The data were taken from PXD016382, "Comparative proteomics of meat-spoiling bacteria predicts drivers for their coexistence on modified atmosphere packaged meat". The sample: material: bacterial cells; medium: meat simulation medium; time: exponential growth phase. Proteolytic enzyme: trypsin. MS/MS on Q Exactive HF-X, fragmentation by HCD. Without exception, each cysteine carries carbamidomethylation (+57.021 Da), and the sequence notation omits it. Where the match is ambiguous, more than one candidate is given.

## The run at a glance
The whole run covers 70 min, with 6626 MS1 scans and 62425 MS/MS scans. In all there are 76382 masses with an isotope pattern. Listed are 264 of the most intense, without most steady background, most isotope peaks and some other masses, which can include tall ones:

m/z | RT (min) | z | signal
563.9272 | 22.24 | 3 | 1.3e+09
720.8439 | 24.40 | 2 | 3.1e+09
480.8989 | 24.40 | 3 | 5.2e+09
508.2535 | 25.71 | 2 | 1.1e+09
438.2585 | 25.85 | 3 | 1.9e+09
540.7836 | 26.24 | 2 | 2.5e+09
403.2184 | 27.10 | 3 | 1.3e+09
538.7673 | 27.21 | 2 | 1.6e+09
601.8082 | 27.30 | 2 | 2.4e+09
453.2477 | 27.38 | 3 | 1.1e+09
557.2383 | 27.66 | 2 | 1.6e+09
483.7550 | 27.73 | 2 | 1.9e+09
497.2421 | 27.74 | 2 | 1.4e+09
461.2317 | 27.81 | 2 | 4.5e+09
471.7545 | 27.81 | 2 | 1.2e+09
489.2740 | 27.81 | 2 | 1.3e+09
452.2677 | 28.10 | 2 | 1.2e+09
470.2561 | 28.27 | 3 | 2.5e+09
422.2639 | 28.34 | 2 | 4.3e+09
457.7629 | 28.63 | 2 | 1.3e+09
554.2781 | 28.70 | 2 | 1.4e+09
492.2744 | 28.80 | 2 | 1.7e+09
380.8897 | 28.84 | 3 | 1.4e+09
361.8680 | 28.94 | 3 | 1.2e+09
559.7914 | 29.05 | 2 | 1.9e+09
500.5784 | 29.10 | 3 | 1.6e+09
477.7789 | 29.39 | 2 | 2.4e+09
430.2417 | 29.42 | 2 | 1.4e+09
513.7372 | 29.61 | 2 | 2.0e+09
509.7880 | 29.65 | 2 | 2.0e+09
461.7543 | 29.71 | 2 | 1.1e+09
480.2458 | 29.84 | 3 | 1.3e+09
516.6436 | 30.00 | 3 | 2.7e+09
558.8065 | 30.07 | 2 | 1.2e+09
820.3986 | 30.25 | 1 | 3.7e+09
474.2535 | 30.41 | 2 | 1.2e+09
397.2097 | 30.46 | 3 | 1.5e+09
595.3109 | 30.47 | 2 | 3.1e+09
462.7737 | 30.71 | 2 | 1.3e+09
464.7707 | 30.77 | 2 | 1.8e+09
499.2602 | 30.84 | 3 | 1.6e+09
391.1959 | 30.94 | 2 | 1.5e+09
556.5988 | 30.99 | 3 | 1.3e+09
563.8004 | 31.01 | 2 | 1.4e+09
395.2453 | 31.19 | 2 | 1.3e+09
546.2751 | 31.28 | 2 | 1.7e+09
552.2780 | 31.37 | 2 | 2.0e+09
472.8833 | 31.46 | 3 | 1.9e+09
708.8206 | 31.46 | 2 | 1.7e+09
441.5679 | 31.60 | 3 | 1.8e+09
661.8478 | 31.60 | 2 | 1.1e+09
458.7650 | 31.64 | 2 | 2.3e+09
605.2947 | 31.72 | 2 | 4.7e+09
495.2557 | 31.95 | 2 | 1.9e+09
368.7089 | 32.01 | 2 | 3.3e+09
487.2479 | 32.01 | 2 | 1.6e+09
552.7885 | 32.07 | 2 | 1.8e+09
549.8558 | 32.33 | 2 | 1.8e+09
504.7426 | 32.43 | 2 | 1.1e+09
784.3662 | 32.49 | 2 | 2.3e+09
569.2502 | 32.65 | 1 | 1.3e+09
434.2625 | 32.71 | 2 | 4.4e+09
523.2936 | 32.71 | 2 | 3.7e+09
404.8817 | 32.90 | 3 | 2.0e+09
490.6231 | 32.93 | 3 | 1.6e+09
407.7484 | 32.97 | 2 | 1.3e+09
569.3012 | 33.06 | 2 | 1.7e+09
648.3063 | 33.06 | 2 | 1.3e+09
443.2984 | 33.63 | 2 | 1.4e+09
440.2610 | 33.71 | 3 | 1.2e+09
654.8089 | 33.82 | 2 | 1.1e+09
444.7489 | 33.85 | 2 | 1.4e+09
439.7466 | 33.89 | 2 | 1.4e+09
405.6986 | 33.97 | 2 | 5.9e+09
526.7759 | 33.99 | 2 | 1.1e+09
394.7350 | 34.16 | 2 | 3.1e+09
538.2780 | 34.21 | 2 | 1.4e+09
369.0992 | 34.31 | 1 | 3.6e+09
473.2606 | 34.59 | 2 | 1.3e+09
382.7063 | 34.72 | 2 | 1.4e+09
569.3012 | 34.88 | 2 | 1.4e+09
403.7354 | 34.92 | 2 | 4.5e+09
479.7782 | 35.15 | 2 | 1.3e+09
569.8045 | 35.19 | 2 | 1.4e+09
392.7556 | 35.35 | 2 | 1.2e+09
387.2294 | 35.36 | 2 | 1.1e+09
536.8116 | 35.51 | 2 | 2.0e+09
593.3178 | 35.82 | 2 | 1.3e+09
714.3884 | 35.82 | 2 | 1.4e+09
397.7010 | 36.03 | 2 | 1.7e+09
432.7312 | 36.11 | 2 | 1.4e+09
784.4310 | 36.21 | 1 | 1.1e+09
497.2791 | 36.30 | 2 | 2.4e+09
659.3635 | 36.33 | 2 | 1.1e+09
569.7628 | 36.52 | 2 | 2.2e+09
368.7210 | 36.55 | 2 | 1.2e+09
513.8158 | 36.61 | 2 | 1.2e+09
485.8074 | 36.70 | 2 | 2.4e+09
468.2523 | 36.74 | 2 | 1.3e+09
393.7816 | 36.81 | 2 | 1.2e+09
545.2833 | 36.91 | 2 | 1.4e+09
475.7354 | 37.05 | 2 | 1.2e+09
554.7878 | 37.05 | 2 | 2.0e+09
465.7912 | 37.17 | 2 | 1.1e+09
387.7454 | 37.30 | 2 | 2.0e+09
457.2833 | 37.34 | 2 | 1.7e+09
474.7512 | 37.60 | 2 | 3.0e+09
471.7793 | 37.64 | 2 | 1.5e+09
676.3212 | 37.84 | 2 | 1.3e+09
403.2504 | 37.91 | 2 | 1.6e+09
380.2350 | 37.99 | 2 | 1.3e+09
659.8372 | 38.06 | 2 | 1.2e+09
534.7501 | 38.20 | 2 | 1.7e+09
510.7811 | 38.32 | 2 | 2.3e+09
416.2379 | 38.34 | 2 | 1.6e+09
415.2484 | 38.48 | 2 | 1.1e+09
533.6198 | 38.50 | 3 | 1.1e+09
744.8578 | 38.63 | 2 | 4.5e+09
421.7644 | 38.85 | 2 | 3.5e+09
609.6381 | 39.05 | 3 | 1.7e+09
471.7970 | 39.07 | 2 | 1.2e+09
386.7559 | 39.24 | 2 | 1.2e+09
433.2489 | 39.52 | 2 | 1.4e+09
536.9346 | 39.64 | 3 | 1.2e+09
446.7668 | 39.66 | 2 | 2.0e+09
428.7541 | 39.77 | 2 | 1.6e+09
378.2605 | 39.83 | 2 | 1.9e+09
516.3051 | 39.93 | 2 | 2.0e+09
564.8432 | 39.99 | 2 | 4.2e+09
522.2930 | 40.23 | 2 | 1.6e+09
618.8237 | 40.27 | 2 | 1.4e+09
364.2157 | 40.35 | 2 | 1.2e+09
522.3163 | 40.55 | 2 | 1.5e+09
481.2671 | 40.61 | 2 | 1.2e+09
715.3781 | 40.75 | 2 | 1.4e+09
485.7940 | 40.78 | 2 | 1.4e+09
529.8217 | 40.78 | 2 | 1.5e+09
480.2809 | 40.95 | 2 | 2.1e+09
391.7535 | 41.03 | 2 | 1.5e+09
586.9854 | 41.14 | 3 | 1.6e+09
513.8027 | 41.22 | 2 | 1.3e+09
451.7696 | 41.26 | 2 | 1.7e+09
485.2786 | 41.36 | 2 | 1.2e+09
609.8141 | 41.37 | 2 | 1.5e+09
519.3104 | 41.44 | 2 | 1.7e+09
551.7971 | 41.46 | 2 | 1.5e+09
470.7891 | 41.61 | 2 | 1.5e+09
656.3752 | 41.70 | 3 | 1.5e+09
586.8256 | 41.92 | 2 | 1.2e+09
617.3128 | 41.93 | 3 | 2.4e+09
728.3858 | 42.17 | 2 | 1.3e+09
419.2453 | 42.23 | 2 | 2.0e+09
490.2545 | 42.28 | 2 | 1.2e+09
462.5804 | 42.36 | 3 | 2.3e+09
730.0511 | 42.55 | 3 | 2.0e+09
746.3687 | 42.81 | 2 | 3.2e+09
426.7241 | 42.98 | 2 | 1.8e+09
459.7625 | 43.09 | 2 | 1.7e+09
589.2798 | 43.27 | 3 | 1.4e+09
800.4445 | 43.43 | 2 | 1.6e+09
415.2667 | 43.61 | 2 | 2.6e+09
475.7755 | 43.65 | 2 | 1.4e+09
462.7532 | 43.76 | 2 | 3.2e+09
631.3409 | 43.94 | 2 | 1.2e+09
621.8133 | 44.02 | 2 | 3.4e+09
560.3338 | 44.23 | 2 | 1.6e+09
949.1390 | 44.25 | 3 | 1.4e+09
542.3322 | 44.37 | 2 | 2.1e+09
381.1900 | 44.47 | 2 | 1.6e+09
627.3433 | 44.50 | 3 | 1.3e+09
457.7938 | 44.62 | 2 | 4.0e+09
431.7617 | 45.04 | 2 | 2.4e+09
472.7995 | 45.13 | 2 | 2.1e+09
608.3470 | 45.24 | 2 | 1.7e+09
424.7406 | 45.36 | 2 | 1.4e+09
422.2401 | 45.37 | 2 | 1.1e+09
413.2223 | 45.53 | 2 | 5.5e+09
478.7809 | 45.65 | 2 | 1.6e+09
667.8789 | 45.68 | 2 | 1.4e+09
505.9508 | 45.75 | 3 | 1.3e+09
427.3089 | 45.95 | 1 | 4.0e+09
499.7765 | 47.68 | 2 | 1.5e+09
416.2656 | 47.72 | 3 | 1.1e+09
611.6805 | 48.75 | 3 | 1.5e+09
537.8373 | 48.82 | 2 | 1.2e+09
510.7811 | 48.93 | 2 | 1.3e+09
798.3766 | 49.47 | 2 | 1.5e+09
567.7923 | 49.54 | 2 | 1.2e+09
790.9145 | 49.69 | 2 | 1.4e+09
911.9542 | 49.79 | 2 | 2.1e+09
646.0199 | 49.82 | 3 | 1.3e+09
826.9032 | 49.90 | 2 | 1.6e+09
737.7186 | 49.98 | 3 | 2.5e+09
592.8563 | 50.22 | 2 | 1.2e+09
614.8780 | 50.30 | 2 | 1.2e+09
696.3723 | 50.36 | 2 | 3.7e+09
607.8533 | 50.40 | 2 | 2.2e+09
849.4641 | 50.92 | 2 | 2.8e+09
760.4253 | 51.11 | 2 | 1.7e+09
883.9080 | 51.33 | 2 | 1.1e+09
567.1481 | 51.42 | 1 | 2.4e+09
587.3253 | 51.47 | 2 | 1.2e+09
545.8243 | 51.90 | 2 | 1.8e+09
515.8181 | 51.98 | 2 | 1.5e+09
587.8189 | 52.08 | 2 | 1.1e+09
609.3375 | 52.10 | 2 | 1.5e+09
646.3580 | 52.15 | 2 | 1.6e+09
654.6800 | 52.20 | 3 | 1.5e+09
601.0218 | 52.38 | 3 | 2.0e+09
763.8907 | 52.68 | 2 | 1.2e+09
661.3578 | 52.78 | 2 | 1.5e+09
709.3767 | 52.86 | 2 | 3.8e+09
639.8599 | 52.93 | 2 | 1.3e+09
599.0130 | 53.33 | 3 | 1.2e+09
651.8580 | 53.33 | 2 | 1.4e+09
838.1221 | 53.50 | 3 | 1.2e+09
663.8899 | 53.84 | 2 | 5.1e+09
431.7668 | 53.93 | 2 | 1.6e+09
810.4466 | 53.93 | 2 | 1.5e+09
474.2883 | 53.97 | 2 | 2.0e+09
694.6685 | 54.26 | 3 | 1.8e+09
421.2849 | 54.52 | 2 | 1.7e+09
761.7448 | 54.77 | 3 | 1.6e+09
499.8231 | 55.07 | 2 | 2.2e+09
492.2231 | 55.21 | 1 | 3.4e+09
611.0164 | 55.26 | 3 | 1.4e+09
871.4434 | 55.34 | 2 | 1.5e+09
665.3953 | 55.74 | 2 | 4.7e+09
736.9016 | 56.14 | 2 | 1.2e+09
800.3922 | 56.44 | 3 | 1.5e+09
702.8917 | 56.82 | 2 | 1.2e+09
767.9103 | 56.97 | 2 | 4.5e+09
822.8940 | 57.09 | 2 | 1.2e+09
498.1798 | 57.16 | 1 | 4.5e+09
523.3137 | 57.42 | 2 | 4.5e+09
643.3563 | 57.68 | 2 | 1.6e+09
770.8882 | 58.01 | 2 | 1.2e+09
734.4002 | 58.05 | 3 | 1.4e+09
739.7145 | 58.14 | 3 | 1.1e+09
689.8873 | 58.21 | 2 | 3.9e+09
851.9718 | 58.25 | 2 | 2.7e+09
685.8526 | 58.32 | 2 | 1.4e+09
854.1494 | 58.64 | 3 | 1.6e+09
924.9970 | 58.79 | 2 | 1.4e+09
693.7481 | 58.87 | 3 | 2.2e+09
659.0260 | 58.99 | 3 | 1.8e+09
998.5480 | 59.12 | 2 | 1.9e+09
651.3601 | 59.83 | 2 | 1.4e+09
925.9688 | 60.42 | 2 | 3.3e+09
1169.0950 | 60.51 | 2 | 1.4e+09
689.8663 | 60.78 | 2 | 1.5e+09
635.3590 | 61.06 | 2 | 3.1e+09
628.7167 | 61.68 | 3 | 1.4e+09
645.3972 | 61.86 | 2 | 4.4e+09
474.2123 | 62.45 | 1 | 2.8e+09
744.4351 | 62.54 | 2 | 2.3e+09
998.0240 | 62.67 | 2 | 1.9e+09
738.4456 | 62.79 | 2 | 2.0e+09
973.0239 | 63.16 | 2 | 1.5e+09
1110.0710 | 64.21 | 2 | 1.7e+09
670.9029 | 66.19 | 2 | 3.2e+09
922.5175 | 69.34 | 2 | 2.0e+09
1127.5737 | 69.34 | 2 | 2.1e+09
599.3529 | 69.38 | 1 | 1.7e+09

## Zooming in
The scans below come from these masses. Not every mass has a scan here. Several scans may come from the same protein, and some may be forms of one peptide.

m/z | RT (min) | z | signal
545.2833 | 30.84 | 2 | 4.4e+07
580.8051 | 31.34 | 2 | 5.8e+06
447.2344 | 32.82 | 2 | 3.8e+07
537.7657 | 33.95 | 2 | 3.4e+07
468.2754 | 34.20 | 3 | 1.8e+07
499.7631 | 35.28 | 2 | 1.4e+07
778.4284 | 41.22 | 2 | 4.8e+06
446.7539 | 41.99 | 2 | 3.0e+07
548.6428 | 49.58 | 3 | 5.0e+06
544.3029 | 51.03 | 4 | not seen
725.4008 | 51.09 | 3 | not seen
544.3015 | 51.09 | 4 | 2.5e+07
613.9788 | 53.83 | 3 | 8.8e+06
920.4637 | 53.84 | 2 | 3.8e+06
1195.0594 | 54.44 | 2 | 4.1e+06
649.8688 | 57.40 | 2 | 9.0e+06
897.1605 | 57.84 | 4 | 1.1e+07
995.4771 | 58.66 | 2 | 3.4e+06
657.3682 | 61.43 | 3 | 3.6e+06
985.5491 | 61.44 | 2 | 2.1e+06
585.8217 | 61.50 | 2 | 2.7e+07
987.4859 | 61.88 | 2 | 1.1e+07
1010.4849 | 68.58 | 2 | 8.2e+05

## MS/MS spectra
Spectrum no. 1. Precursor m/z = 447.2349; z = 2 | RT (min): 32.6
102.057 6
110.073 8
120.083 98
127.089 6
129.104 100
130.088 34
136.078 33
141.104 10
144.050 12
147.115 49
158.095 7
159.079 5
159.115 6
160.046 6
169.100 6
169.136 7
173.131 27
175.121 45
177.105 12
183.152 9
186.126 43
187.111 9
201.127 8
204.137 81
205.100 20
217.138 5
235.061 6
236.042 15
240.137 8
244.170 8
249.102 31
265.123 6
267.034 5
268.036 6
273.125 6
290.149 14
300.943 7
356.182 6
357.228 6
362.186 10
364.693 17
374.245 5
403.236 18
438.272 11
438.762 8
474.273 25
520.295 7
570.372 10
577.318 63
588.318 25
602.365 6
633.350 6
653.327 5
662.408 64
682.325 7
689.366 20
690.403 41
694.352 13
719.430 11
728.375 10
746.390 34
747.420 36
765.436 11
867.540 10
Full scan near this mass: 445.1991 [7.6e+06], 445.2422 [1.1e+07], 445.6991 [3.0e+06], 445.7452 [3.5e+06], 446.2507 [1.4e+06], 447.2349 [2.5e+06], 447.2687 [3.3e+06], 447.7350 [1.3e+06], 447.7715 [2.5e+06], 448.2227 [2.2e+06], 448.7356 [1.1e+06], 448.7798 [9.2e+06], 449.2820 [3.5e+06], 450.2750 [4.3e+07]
Annotated peaks:
175.121: y1
290.149: y2
403.236: y3
474.273: y4
588.318: y5
689.366: y6
746.390: y7
205.100: b2
158.095: y1-NH3
273.125: y2-NH3
728.375: y7-H2O
364.693: y7-H2O++
177.105: a2
120.083: Imm-F
Peptide candidates:
1) FGTNAIDR (0.99)
Likely also present: RSIYGLGK (2+), giving y1 147.115, y2 204.137, b3 357.228, y4 374.245, b4 520.295, b5 577.318, b6 690.403, b7 747.420

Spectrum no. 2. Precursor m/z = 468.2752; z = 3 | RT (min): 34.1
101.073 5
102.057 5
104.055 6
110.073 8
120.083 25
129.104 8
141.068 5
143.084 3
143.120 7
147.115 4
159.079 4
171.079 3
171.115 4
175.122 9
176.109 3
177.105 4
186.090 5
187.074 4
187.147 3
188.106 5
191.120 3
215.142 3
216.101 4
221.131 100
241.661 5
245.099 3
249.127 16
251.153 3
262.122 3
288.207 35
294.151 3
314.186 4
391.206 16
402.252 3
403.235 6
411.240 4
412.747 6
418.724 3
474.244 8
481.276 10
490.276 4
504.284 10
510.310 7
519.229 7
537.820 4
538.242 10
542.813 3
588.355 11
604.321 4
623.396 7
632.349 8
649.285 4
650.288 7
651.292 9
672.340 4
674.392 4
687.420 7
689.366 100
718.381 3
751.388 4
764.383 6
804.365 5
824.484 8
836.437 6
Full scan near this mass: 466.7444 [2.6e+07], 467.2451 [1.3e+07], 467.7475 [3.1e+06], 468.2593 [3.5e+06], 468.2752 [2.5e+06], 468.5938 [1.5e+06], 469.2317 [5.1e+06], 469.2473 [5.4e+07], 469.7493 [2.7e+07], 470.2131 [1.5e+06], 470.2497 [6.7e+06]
Annotated peaks:
175.122: y1
402.252: y3
588.355: y5
687.420: y6
824.484: y7
412.747: y7++
481.276: y8++
537.820: y9++
216.101: b2
188.106: a2
110.073: Imm-H
Peptide candidates:
1) NTLIHHVSVINR (0.90)
Likely also present: TFGQTDIR (2+), giving b2 249.127, y2 288.207, y3 403.235, y4 504.284, y5 632.349, b6 650.288, y6 689.366, y7 836.437

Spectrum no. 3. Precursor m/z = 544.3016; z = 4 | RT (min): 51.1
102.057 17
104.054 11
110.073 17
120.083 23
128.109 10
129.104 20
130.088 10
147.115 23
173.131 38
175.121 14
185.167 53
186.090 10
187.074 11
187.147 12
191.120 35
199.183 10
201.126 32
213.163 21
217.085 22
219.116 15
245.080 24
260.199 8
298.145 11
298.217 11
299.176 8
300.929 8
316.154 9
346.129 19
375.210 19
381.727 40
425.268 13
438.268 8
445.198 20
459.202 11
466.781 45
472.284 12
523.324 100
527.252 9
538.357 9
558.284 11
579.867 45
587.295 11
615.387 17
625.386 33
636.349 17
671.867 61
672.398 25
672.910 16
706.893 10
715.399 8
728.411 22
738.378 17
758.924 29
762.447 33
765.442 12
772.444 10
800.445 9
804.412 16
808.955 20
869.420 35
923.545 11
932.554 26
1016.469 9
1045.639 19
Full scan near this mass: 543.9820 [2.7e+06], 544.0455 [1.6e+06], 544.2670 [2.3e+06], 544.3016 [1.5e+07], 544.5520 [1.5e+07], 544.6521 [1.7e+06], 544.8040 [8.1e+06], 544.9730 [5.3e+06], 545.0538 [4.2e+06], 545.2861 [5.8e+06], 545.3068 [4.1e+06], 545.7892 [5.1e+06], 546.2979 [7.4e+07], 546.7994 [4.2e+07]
Annotated peaks:
175.121: y1
425.268: y3
538.357: y4
625.386: y5
762.447: y6
381.727: y6++
438.268: y7++
932.554: y8
466.781: y8++
1045.639: y9
523.324: y9++
579.867: y10++
615.387: y11++
1016.469: b10
187.147: a2
298.217: AIL internal
299.176: NAI internal
346.129: TDE internal
445.198: DEIS internal
102.057: Imm-E
110.073: Imm-H
Peptide candidates:
1) ITDEISGDNAILGIHSIHLR (0.99)

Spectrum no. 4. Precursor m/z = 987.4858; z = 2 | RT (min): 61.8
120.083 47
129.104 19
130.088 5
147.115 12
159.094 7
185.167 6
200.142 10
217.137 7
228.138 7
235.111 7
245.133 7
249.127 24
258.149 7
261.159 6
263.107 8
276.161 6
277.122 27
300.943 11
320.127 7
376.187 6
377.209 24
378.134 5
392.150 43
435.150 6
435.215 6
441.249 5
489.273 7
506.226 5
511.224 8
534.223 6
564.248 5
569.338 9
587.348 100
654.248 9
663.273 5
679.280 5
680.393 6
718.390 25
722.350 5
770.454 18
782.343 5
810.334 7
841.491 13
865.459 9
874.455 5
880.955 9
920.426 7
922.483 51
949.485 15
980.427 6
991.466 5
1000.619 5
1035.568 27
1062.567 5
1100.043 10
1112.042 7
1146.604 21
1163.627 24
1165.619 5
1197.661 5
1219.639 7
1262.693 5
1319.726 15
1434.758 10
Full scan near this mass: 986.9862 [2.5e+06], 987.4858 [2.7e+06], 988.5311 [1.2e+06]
Annotated peaks:
147.115: y1
276.161: y2
377.209: y3
587.348: y5
718.390: y6
865.459: y7
922.483: y8
1035.568: y9
1163.627: y10
1262.693: y11
1319.726: y12
1434.758: y13
277.122: b2
392.150: b3
654.248: b5
810.334: b7
129.104: y1-H2O
130.088: y1-NH3
258.149: y2-H2O
569.338: y5-H2O
1146.604: y10-NH3
249.127: a2
782.343: a7
200.142: VQ-CO internal
228.138: VQ internal
235.111: DF-CO internal
263.107: DF internal
320.127: FDG internal
378.134: DFD internal
120.083: Imm-F
Peptide candidates:
1) FEDFDGVQLGFMPLTEK at M+1 (0.99)

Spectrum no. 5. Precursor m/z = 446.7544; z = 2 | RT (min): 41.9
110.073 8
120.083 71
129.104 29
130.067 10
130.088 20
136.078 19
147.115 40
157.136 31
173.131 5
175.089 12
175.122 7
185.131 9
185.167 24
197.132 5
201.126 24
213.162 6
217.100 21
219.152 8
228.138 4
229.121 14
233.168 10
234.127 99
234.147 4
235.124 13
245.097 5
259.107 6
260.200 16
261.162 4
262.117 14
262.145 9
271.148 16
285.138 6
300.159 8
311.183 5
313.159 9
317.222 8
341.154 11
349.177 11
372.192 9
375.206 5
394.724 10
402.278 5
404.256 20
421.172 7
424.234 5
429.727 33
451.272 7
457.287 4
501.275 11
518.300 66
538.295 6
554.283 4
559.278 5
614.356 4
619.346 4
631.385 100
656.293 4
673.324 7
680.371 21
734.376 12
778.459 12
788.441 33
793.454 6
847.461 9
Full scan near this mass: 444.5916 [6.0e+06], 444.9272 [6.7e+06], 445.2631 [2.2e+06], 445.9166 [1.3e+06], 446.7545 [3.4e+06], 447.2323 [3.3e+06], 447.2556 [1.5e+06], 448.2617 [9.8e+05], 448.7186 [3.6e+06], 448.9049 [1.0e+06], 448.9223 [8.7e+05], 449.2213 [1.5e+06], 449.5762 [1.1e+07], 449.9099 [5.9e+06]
Annotated peaks:
147.115: y1
260.200: y2
317.222: y3
404.256: y4
518.300: y5
631.385: y6
778.459: y7
375.206: b3
129.104: y1-H2O
130.088: y1-NH3
501.275: y5-NH3
614.356: y6-NH3
245.097: b2-NH3
234.127: a2
228.138: LN internal
233.168: FL-CO internal
259.107: NSG internal
261.162: FL internal
372.192: LNSG internal
120.083: Imm-F
Peptide candidates:
1) NFLNSGIK (0.99)

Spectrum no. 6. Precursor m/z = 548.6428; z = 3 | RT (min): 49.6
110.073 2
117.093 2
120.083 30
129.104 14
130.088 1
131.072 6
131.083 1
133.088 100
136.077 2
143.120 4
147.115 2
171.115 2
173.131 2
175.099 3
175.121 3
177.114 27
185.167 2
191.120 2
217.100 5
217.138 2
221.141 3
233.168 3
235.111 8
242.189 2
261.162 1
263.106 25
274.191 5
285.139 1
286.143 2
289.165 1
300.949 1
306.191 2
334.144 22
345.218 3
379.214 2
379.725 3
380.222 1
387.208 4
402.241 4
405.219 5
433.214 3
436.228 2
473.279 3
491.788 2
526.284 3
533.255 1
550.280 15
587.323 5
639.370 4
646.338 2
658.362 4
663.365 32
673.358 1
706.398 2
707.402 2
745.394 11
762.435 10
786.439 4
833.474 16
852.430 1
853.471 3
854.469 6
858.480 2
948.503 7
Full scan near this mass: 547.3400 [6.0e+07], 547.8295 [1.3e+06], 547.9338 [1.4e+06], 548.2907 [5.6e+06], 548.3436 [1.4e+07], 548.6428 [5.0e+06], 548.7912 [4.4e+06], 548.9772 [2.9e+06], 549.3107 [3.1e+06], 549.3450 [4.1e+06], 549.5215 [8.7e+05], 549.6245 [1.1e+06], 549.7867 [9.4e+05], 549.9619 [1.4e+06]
Annotated peaks:
147.115: y1
345.218: y3
402.241: y4
473.279: y5
587.323: y6
658.362: y7
745.394: y8
858.480: y9
379.214: b3
526.284: b4
639.370: b5
786.439: b6
129.104: y1-H2O
130.088: y1-NH3
110.073: Imm-H
120.083: Imm-F
Peptide candidates:
1) LQHFIFLSANAGPTK (0.99)

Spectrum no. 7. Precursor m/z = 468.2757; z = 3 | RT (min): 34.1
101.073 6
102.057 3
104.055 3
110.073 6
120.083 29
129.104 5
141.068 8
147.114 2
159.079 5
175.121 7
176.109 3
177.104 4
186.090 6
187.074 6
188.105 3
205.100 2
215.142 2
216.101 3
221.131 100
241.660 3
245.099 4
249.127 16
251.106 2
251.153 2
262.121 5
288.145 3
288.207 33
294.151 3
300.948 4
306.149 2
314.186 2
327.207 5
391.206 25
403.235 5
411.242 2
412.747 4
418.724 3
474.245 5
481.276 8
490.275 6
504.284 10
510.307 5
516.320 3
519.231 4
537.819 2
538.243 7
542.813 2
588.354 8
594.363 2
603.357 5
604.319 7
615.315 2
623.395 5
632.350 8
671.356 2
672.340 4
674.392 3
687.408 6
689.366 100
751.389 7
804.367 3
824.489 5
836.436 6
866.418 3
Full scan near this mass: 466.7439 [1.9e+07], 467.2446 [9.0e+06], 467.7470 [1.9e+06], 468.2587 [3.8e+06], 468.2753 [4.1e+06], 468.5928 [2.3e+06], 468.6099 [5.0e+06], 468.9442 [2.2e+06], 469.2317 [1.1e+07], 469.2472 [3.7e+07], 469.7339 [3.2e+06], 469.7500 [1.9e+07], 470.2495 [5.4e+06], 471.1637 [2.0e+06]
Same precursor as scan 2 and at about the same time. The peaks in common include that scan's b2, y1, y5, y7, y7++, y8++ and y9++.
Annotated peaks:
175.121: y1
588.354: y5
824.489: y7
412.747: y7++
481.276: y8++
537.819: y9++
594.363: y10++
216.101: b2
188.105: a2
110.073: Imm-H
Peptide candidates:
1) NTLIHHVSVINR (0.90)
Likely also present: ADFNVPM[Oxidation]K (2+), giving y1 147.114, b2 187.074, y2 294.151, y3 391.206, y4 490.275, y5 604.319, y6 751.389, y7 866.418

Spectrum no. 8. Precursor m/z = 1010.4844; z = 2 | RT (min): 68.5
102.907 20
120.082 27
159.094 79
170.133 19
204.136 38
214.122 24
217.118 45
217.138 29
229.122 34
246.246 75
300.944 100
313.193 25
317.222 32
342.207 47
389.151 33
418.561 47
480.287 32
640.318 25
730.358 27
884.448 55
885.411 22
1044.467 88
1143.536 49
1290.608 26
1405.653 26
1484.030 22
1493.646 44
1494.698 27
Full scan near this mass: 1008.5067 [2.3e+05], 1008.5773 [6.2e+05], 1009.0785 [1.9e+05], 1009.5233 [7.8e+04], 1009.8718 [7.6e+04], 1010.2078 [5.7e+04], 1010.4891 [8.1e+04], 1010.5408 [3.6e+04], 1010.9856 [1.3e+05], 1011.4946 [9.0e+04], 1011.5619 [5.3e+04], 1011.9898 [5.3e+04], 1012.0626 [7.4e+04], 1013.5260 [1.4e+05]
Annotated peaks:
204.136: y2
317.222: y3
480.287: y4
640.318: y5
884.448: y7
1044.467: y8
1143.536: y9
1290.608: y10
1405.653: y11
229.122: b2
342.207: b3
730.358: b6
389.151: WSD internal
120.082: Imm-F
159.094: Imm-W
Peptide candidates:
1) IDIWSDFVCPFCYIGK (0.99)

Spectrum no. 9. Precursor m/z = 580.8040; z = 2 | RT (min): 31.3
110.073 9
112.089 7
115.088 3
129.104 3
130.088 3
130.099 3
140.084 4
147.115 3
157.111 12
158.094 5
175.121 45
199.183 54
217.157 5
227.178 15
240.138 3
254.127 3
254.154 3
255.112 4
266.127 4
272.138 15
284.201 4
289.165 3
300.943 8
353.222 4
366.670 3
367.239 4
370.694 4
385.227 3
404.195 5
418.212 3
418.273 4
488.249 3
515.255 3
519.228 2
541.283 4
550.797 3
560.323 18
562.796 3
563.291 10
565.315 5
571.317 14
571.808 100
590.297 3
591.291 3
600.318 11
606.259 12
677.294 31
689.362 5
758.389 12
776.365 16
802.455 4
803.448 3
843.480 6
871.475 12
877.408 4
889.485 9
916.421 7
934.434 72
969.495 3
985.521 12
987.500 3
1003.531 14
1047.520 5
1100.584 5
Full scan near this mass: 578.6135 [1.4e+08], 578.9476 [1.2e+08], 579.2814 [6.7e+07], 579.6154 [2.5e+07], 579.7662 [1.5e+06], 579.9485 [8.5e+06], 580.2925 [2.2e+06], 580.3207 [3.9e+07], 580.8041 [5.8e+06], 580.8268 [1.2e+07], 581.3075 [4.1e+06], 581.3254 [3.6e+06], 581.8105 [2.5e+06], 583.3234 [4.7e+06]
Annotated peaks:
175.121: y1
404.195: y3
519.228: y4
606.259: y5
677.294: y6
776.365: y7
877.408: y8
934.434: y9
1047.520: y10
227.178: b2
284.201: b3
157.111: y1-H2O
158.094: y1-NH3
272.138: y2-H2O
916.421: y9-H2O
515.255: y10-H2O++
367.239: b4-H2O
199.183: a2
112.089: Imm-R-NH3
Peptide candidates:
1) IIGTVASDNDR (0.90)

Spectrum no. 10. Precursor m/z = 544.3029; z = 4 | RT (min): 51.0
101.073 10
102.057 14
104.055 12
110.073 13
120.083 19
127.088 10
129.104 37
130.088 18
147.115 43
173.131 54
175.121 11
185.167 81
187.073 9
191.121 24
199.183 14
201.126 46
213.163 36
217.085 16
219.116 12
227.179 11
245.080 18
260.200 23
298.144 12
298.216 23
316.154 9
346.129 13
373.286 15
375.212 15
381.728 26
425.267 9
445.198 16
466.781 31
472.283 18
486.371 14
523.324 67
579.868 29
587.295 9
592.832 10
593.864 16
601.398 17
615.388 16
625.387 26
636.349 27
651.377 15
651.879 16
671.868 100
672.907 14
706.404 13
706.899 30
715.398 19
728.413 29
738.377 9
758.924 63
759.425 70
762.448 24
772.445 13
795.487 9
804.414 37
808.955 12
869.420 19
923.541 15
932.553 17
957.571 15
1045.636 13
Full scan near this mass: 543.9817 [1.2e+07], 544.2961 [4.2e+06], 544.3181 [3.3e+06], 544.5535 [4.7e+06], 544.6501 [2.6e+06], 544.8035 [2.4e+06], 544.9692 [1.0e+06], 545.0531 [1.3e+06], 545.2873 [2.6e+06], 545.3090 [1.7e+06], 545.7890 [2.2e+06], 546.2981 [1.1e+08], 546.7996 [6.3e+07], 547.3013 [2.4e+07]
The same precursor as scan 3 and at about the same time. Shared peaks include that scan's y6, y6++, y8, y8++, y9, y9++, y10++ and y11++.
Annotated peaks:
175.121: y1
425.267: y3
625.387: y5
762.448: y6
381.728: y6++
932.553: y8
466.781: y8++
1045.636: y9
523.324: y9++
579.868: y10++
615.388: y11++
102.057: Imm-E
110.073: Imm-H
Peptide candidates:
1) ITDEISGDNAILGIHSIHLR (0.90)

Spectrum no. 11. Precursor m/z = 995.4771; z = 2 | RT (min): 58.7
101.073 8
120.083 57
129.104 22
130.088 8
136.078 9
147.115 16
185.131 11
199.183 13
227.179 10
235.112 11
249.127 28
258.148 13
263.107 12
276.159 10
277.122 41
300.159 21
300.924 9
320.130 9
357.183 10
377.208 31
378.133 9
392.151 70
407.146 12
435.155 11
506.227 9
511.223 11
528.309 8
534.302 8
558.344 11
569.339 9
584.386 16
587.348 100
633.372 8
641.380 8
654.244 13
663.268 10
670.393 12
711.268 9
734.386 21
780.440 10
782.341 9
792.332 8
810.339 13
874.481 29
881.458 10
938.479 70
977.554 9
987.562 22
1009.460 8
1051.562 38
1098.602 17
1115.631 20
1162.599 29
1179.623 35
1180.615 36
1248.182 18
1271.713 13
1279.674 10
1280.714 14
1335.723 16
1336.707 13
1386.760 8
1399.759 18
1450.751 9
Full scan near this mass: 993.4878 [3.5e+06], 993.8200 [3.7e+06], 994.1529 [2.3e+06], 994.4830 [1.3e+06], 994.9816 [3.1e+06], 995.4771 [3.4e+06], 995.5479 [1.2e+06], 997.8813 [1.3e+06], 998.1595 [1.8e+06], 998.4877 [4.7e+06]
Annotated peaks:
147.115: y1
276.159: y2
377.208: y3
587.348: y5
734.386: y6
881.458: y7
938.479: y8
1051.562: y9
1179.623: y10
1335.723: y12
1450.751: y13
277.122: b2
392.151: b3
654.244: b5
711.268: b6
810.339: b7
129.104: y1-H2O
130.088: y1-NH3
258.148: y2-H2O
569.339: y5-H2O
874.481: y8-CH4SO
987.562: y9-CH4SO
1115.631: y10-CH4SO
1162.599: y10-NH3
1271.713: y12-CH4SO
792.332: b7-H2O
249.127: a2
782.341: a7
235.112: DF-CO internal
263.107: DF internal
320.130: FDG internal
378.133: DFD internal
435.155: DFDG internal
101.073: Imm-Q
120.083: Imm-F
Peptide candidates:
1) FEDFDGVQLGFM[Oxidation]PLTEK at M+1 (0.65)
2) FEDFDGVQ[Deamidated]LGFM[Oxidation]PLTEK (0.25)
The 1 Da shift has two readings: isotope or deamidation.

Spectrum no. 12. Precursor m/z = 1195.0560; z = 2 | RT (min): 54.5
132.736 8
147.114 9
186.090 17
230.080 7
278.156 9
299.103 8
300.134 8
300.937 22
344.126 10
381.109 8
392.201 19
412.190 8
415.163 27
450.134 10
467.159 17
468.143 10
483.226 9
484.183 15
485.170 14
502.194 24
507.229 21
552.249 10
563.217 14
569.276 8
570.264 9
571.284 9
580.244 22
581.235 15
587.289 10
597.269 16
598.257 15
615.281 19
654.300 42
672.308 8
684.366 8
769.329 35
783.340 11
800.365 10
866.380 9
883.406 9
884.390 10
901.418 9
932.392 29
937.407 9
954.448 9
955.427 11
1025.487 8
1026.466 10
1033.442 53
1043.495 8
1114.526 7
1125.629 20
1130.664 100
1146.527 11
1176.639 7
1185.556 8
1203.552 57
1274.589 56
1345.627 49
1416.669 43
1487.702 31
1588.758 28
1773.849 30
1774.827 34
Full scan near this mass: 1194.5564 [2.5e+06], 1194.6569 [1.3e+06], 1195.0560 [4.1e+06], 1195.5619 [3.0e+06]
Annotated peaks:
147.114: y1
278.156: y2
392.201: y3
507.229: y4
654.300: y5
769.329: y6
932.392: y7
1033.442: y8
1146.527: y9
1203.552: y10
1274.589: y11
1345.627: y12
1416.669: y13
1487.702: y14
1588.758: y15
1773.849: y17
186.090: b2
300.134: b3
415.163: b4
502.194: b5
615.281: b6
672.308: b7
800.365: b8
901.418: b9
1043.495: b11
1114.526: b12
1185.556: b13
484.183: b5-H2O
485.170: b5-NH3
597.269: b6-H2O
598.257: b6-NH3
783.340: b8-NH3
883.406: b9-H2O
884.390: b9-NH3
954.448: b10-H2O
955.427: b10-NH3
1025.487: b11-H2O
1026.466: b11-NH3
587.289: a6
230.080: ND internal
344.126: NND internal
Peptide candidates:
1) ANNDSIGQTAAAAGLTYDFDNMK at M+1 (0.99)

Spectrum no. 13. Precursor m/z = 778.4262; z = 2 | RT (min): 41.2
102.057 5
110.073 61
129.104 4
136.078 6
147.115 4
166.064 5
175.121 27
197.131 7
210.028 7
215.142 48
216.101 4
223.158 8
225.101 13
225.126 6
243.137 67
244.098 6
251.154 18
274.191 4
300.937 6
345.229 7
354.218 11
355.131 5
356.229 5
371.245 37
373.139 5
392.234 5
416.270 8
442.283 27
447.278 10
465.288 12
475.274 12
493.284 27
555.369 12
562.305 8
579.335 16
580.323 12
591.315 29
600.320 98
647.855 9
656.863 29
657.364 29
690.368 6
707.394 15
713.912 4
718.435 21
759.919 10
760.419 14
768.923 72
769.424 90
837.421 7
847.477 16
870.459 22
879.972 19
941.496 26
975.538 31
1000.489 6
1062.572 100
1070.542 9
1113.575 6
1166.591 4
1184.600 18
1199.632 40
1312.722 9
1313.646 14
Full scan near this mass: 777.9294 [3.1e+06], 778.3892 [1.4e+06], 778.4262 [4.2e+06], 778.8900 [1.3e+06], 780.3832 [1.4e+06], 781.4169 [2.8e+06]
Annotated peaks:
175.121: y1
274.191: y2
371.245: y3
442.283: y4
555.369: y5
718.435: y6
847.477: y7
975.538: y8
1062.572: y9
1199.632: y10
600.320: y10++
1312.722: y11
656.863: y11++
243.137: b2
493.284: b4
580.323: b5
837.421: b7
1000.489: b8
1113.575: b9
1184.600: b10
354.218: y3-NH3
591.315: y10-H2O++
647.855: y11-H2O++
225.126: b2-H2O
475.274: b4-H2O
562.305: b5-H2O
690.368: b6-H2O
1166.591: b10-H2O
102.057: a1
215.142: a2
465.288: a4
768.923: parent-H2O++
197.131: PV internal
216.101: SQ internal
223.158: IH-CO internal
225.101: HS internal
251.154: IH internal
110.073: Imm-H
136.078: Imm-Y
657.364: y11++ iso1
769.424: parent-H2O++ iso1
Peptide candidates:
1) EIIHSQEYLAPVR at M+1 (0.99)

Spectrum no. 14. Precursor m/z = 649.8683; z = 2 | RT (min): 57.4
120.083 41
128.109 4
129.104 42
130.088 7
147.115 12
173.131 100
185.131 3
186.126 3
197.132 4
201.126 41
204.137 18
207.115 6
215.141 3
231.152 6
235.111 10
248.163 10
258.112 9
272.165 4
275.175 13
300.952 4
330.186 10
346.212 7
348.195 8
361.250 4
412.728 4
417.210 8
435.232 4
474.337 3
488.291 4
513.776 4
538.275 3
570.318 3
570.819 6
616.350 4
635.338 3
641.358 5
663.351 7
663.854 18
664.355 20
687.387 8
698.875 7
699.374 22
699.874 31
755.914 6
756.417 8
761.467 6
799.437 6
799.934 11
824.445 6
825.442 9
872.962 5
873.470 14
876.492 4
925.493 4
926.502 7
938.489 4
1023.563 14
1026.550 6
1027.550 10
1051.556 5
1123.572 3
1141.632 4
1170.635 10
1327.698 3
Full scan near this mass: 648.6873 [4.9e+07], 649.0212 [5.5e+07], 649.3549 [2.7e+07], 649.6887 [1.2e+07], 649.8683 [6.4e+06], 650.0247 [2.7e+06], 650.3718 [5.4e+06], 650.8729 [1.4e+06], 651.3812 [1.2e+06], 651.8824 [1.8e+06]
Annotated peaks:
147.115: y1
248.163: y2
361.250: y3
474.337: y4
761.467: y6
876.492: y7
1023.563: y8
1170.635: y9
538.275: b4
938.489: b7
129.104: y1-H2O
130.088: y1-NH3
641.358: parent-NH3++
120.083: Imm-F
Peptide candidates:
1) KFFDWTLLTK (0.99)
Likely also present: SIFSIAGEITTHAQAAAAGK (3+), giving b2 201.126, y2 204.137, y3 275.175, y4 346.212, b3 348.195, b4 435.232, y6 488.291, y7 616.350, y8 687.387, y9 824.445, y10 925.493, y11 1026.550

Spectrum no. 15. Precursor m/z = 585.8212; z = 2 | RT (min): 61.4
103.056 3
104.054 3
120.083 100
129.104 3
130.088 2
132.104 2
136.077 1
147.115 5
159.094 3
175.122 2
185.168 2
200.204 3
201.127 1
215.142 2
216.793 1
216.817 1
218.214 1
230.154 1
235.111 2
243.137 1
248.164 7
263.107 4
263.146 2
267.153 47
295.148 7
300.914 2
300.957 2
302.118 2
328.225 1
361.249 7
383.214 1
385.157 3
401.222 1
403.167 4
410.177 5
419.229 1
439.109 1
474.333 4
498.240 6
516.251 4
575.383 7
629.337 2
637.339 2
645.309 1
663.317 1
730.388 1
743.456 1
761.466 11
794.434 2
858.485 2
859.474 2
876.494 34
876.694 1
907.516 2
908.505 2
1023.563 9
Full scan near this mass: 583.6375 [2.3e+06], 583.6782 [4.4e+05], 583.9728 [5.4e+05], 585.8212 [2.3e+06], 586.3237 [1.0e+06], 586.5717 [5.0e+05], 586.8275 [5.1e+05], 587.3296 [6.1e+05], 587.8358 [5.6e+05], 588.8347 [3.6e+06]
Relative to scan 14, this peptide measures about 128.09 Da lighter. Shared peaks include that scan's y1, y2, y3, y4, y6, y7 and y8. Shifted by that mass: that scan's b4 to 410.177 (b3 here).
Annotated peaks:
147.115: y1
248.164: y2
361.249: y3
474.333: y4
575.383: y5
761.466: y6
876.494: y7
1023.563: y8
295.148: b2
410.177: b3
129.104: y1-H2O
130.088: y1-NH3
230.154: y2-H2O
743.456: y6-H2O
858.485: y7-H2O
859.474: y7-NH3
267.153: a2
215.142: TL internal
235.111: FD-CO internal
263.107: FD internal
302.118: DW internal
328.225: TLL internal
383.214: WTL-H2O internal
385.157: DWT-H2O internal
401.222: WTL internal
403.167: DWT internal
516.251: DWTL internal
120.083: Imm-F
159.094: Imm-W
Peptide candidates:
1) FFDWTLLTK (0.99)

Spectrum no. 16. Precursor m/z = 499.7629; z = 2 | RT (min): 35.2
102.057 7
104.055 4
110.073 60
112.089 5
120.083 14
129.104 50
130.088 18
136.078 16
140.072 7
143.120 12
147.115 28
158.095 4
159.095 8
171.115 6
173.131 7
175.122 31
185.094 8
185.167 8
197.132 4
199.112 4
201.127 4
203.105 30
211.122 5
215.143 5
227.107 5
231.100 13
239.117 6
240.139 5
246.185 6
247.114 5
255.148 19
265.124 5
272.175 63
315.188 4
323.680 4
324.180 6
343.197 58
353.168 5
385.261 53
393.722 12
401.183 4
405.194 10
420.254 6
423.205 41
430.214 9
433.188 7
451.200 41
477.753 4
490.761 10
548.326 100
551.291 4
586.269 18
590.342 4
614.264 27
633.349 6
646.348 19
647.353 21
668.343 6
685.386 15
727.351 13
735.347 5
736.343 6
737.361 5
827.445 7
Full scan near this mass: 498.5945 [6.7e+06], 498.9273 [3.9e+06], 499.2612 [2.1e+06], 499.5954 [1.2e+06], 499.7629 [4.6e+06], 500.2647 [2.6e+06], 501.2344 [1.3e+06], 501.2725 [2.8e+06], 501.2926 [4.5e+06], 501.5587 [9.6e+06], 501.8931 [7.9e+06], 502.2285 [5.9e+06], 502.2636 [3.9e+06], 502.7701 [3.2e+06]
Annotated peaks:
175.122: y1
272.175: y2
385.261: y3
548.326: y4
685.386: y5
343.197: y5++
393.722: y6++
451.200: b4
614.264: b5
727.351: b6
158.095: y1-NH3
255.148: y2-NH3
433.188: b4-H2O
185.094: a2
423.205: a4
586.269: a5
490.761: parent-H2O++
203.105: TT internal
211.122: TH-CO internal
239.117: TH internal
110.073: Imm-H
112.089: Imm-R-NH3
136.078: Imm-Y
Peptide candidates:
1) [Gln->pyro-Glu]-QTTHYLPR (0.99)

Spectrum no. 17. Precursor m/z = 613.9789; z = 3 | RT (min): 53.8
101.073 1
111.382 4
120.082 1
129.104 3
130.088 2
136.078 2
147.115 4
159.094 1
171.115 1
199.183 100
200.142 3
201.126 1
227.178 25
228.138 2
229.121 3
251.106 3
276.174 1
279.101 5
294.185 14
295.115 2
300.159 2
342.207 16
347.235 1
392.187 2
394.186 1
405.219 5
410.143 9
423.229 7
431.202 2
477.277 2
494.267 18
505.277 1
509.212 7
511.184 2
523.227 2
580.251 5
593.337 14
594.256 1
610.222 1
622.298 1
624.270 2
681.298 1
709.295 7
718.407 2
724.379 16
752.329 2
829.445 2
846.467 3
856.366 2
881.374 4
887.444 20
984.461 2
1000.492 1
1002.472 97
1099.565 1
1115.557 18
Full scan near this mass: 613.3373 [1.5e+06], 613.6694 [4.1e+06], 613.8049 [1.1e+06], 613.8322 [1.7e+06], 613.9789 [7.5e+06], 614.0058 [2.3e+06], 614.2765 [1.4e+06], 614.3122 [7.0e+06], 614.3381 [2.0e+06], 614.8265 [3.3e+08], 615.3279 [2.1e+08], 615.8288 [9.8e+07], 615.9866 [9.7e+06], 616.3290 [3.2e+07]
Annotated peaks:
147.115: y1
347.235: y3
718.407: y6
846.467: y7
511.184: b4
624.270: b5
752.329: b6
881.374: b7
129.104: y1-H2O
130.088: y1-NH3
829.445: y7-NH3
101.073: Imm-Q
Peptide candidates:
1) DEHELQEIQEEISLK (0.90)
Likely also present: IIDYMVAEFK (2+), giving b2 227.178, y2 294.185, b3 342.207, y3 423.229, y4 494.267, y5 593.337, y6 724.379, y7 887.444, y8 1002.472, y9 1115.557

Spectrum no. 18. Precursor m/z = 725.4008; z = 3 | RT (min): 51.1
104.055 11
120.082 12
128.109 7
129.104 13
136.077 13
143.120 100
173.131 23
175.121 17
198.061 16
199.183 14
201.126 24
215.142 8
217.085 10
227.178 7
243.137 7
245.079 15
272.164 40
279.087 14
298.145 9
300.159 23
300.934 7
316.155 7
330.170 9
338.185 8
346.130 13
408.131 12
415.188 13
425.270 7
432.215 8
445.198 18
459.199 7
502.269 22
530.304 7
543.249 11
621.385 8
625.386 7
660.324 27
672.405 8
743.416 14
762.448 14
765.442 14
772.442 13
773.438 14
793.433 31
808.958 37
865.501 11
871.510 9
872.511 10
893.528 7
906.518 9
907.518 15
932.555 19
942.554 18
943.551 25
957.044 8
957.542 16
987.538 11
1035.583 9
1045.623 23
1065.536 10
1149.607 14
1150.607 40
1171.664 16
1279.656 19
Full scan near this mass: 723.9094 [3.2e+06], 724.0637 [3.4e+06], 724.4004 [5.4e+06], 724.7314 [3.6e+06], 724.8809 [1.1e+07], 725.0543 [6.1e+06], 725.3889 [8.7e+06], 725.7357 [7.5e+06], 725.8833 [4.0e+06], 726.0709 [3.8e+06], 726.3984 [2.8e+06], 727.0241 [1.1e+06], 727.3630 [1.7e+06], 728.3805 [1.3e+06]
Same neutral mass as scan 10, at another charge and at about the same time. Recurring here: scan 10's y1, y3, y5, y6 and y8.
Annotated peaks:
175.121: y1
425.270: y3
625.386: y5
762.448: y6
932.555: y8
672.405: y12++
215.142: b2
330.170: b3
793.433: y15-NH3++
Peptide candidates:
1) ITDEISGDNAILGIHSIHLR (0.90)
Likely also present: M[Oxidation]MEVAVLENLQR (2+), giving b2 279.087, b3 408.131, y6 772.442, y7 871.510, y8 942.554

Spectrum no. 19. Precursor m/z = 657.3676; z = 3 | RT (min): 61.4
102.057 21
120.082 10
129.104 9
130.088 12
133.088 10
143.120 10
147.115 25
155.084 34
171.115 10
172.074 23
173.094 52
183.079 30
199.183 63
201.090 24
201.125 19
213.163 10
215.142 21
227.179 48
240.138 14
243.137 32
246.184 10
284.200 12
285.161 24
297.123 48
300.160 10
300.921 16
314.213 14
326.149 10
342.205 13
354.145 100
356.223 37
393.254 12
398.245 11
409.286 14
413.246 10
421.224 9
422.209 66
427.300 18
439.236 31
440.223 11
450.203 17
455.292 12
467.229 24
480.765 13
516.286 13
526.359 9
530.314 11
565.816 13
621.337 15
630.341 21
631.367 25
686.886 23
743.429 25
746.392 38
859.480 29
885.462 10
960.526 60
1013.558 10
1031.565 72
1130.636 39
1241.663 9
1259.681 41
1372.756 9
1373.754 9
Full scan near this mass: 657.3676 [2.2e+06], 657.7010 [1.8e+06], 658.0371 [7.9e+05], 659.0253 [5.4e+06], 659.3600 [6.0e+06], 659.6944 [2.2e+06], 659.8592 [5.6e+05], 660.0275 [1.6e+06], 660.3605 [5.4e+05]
Annotated peaks:
147.115: y1
246.184: y2
393.254: y3
530.314: y4
631.367: y5
746.392: y6
859.480: y7
960.526: y8
480.765: y8++
1031.565: y9
516.286: y9++
1130.636: y10
565.816: y10++
1259.681: y11
630.341: y11++
1372.756: y12
686.886: y12++
743.429: y13++
201.090: b2
129.104: y1-H2O
130.088: y1-NH3
1013.558: y9-H2O
1241.663: y11-H2O
621.337: y11-H2O++
183.079: b2-H2O
297.123: b3-H2O
354.145: b4-H2O
467.229: b5-H2O
102.057: a1
173.094: a2
143.120: GI-CO internal
171.115: GI internal
172.074: NG internal
199.183: IL-CO internal
215.142: TL internal
227.179: IL internal
243.137: IE internal
284.200: GIL internal
285.161: NGI internal
300.160: EVA internal
342.205: IEV internal
356.223: LIE internal
398.245: NGIL internal
413.246: IEVA internal
455.292: LIEV internal
120.082: Imm-F
1373.754: y12 iso1
Peptide candidates:
1) EANGILIEVATLDTHFVK (0.99)

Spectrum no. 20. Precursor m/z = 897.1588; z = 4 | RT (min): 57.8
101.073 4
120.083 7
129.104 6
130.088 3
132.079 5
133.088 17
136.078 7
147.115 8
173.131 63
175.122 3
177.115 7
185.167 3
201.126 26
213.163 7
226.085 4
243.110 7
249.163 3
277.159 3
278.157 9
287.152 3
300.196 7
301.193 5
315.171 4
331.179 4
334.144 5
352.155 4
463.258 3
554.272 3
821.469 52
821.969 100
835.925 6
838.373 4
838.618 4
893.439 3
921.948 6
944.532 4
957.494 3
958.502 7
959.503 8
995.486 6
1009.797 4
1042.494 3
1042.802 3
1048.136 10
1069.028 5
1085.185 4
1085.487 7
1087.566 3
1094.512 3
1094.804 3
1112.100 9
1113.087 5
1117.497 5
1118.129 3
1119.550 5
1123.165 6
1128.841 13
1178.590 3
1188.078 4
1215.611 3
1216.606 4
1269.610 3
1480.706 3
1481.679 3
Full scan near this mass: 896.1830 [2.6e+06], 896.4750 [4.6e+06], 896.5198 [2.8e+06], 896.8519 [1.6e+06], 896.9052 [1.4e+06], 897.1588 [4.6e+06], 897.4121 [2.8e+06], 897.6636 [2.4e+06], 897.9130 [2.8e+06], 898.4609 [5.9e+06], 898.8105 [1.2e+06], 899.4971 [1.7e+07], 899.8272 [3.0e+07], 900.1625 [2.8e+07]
Annotated peaks:
147.115: y1
278.157: y2
554.272: y4
835.925: y15++
893.439: y16++
921.948: y17++
995.486: y18++
1069.028: y19++
1119.550: y20++
1188.078: y21++
1269.610: y22++
201.126: b2
315.171: b3
129.104: y1-H2O
130.088: y1-NH3
173.131: a2
101.073: Imm-Q
120.083: Imm-F
136.078: Imm-Y
Peptide candidates:
1) TVNQDDN[Deamidated]EMYHTFFGDTAGRPGTEFTVFEMK (0.40)
2) TVNQDDNEMYHTFFGDTAGRPGTEFTVFEMK at M+1 (0.40)
3) TVNQ[Deamidated]DDNEMYHTFFGDTAGRPGTEFTVFEMK (0.10)
The 1 Da shift has two readings: isotope or deamidation.

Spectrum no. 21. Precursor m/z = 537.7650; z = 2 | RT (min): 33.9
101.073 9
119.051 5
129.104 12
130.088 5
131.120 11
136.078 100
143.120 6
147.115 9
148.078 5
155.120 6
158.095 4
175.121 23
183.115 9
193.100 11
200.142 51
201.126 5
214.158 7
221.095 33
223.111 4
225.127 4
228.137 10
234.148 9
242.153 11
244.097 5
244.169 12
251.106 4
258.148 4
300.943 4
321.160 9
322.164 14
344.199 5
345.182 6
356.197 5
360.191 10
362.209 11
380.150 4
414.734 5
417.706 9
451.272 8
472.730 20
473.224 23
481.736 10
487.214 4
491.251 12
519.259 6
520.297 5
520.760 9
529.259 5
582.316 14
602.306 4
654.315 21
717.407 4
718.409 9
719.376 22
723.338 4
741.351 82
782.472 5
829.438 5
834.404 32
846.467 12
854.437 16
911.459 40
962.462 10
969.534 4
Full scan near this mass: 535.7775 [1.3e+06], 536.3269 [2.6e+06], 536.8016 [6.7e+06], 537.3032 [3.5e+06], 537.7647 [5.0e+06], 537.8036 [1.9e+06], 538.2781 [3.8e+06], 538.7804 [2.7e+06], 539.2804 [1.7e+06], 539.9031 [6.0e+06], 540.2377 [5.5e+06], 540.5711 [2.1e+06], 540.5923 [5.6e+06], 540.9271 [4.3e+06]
Annotated peaks:
147.115: y1
234.148: y2
362.209: y3
491.251: y4
654.315: y5
741.351: y6
854.437: y7
911.459: y8
221.095: b2
129.104: y1-H2O
130.088: y1-NH3
344.199: y3-H2O
345.182: y3-NH3
723.338: y6-H2O
193.100: a2
183.115: IS-H2O internal
201.126: IS internal
223.111: SY-CO internal
251.106: SY internal
258.148: GIS internal
380.150: SYE internal
101.073: Imm-Q
136.078: Imm-Y
Peptide candidates:
1) YGISYEQSK (0.99)

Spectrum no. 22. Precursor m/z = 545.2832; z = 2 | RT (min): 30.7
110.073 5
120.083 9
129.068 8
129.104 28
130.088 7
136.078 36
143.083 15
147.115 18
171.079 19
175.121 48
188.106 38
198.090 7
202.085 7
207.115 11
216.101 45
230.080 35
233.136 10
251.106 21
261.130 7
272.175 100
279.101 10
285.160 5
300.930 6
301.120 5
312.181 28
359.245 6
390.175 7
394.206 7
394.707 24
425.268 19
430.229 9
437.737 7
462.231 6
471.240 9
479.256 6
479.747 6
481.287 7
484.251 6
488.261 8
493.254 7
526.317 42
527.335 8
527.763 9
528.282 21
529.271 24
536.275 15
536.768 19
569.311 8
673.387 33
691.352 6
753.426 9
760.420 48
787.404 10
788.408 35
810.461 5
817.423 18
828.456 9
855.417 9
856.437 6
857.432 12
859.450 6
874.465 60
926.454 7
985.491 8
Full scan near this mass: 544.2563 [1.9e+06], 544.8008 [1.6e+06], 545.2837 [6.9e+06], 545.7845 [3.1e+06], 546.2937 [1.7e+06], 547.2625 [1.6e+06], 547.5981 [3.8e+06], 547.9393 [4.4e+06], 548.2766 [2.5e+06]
Annotated peaks:
175.121: y1
312.181: y2
425.268: y3
526.317: y4
673.387: y5
760.420: y6
874.465: y7
437.737: y7++
488.261: y8++
216.101: b2
857.432: y7-NH3
479.256: y8-H2O++
479.747: y8-NH3++
198.090: b2-H2O
188.106: a2
536.275: parent-H2O++
536.768: parent-NH3++
202.085: NS internal
110.073: Imm-H
120.083: Imm-F
Peptide candidates:
1) NTNSFTIHR (0.99)

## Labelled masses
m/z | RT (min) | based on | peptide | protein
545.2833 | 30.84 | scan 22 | NTNSFTIHR | DsbA family oxidoreductase (A0AAW9JT37)
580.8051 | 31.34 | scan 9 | IIGTVASDNDR | NmrA family NAD(P)-binding protein (A0AAW9JLS0)
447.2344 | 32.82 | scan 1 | FGTNAIDR | VOC family protein (A0AAW9JZM9)
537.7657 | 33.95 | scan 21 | YGISYEQSK | DsbA family oxidoreductase (A0AAW9JT37)
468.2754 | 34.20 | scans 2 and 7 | NTLIHHVSVINR | VOC family protein (A0AAW9JZM9)
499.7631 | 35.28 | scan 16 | [Gln->pyro-Glu]-QTTHYLPR | VOC family protein (A0AAW9JZM9)
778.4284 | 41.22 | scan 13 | EIIHSQEYLAPVR at M+1 | DsbA family oxidoreductase (A0AAW9JT37)
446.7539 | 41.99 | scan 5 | NFLNSGIK | VOC family protein (A0AAW9JZM9)
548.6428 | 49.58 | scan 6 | LQHFIFLSANAGPTK | NmrA family NAD(P)-binding protein (A0AAW9JLS0)
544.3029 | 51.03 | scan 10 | ITDEISGDNAILGIHSIHLR | VOC family protein (A0AAW9JZM9)
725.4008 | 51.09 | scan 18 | ITDEISGDNAILGIHSIHLR | VOC family protein (A0AAW9JZM9)
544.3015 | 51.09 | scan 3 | ITDEISGDNAILGIHSIHLR | VOC family protein (A0AAW9JZM9)
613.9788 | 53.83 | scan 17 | DEHELQEIQEEISLK | VOC family protein (A0AAW9JZM9)
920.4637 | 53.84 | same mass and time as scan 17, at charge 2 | DEHELQEIQEEISLK | VOC family protein (A0AAW9JZM9)
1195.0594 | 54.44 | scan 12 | ANNDSIGQTAAAAGLTYDFDNMK at M+1 | DsbA family oxidoreductase (A0AAW9JT37)
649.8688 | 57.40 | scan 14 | KFFDWTLLTK | VOC family protein (A0AAW9JZM9)
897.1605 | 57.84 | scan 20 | TVNQDDN[Deamidated]EMYHTFFGDTAGRPGTEFTVFEMK (uncertain) | VOC family protein (A0AAW9JZM9)
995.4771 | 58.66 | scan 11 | FEDFDGVQLGFM[Oxidation]PLTEK at M+1 (uncertain) | VOC family protein (A0AAW9JZM9)
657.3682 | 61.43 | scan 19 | EANGILIEVATLDTHFVK | VOC family protein (A0AAW9JZM9)
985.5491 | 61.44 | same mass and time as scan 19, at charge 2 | EANGILIEVATLDTHFVK | VOC family protein (A0AAW9JZM9)
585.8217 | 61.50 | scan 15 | FFDWTLLTK | VOC family protein (A0AAW9JZM9)
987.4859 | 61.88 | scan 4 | FEDFDGVQLGFMPLTEK at M+1 | VOC family protein (A0AAW9JZM9)
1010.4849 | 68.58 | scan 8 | IDIWSDFVCPFCYIGK | DsbA family oxidoreductase (A0AAW9JT37)

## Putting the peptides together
- Scans 1, 2, 3, 4, 5, 7, 10, 11, 14, 15, 16, 17, 18, 19 and 20: 11 peptides of VOC family protein (RAK27_09740, A0AAW9JZM9). These scans cover residues 3-14, 35-65, 72-79, 118-162, 175-184, 233-255 and 267-284 of its 324 residues.
- Scans 6 and 9: 2 peptides of NmrA family NAD(P)-binding protein (RAK27_01565, A0AAW9JLS0). These scans cover residues 104-129 of its 224 residues.
- Scans 8, 12, 13, 21 and 22: 5 peptides of DsbA family oxidoreductase (RAK27_03725, A0AAW9JT37). These scans cover residues 3-18, 60-100 and 151-163 of its 230 residues.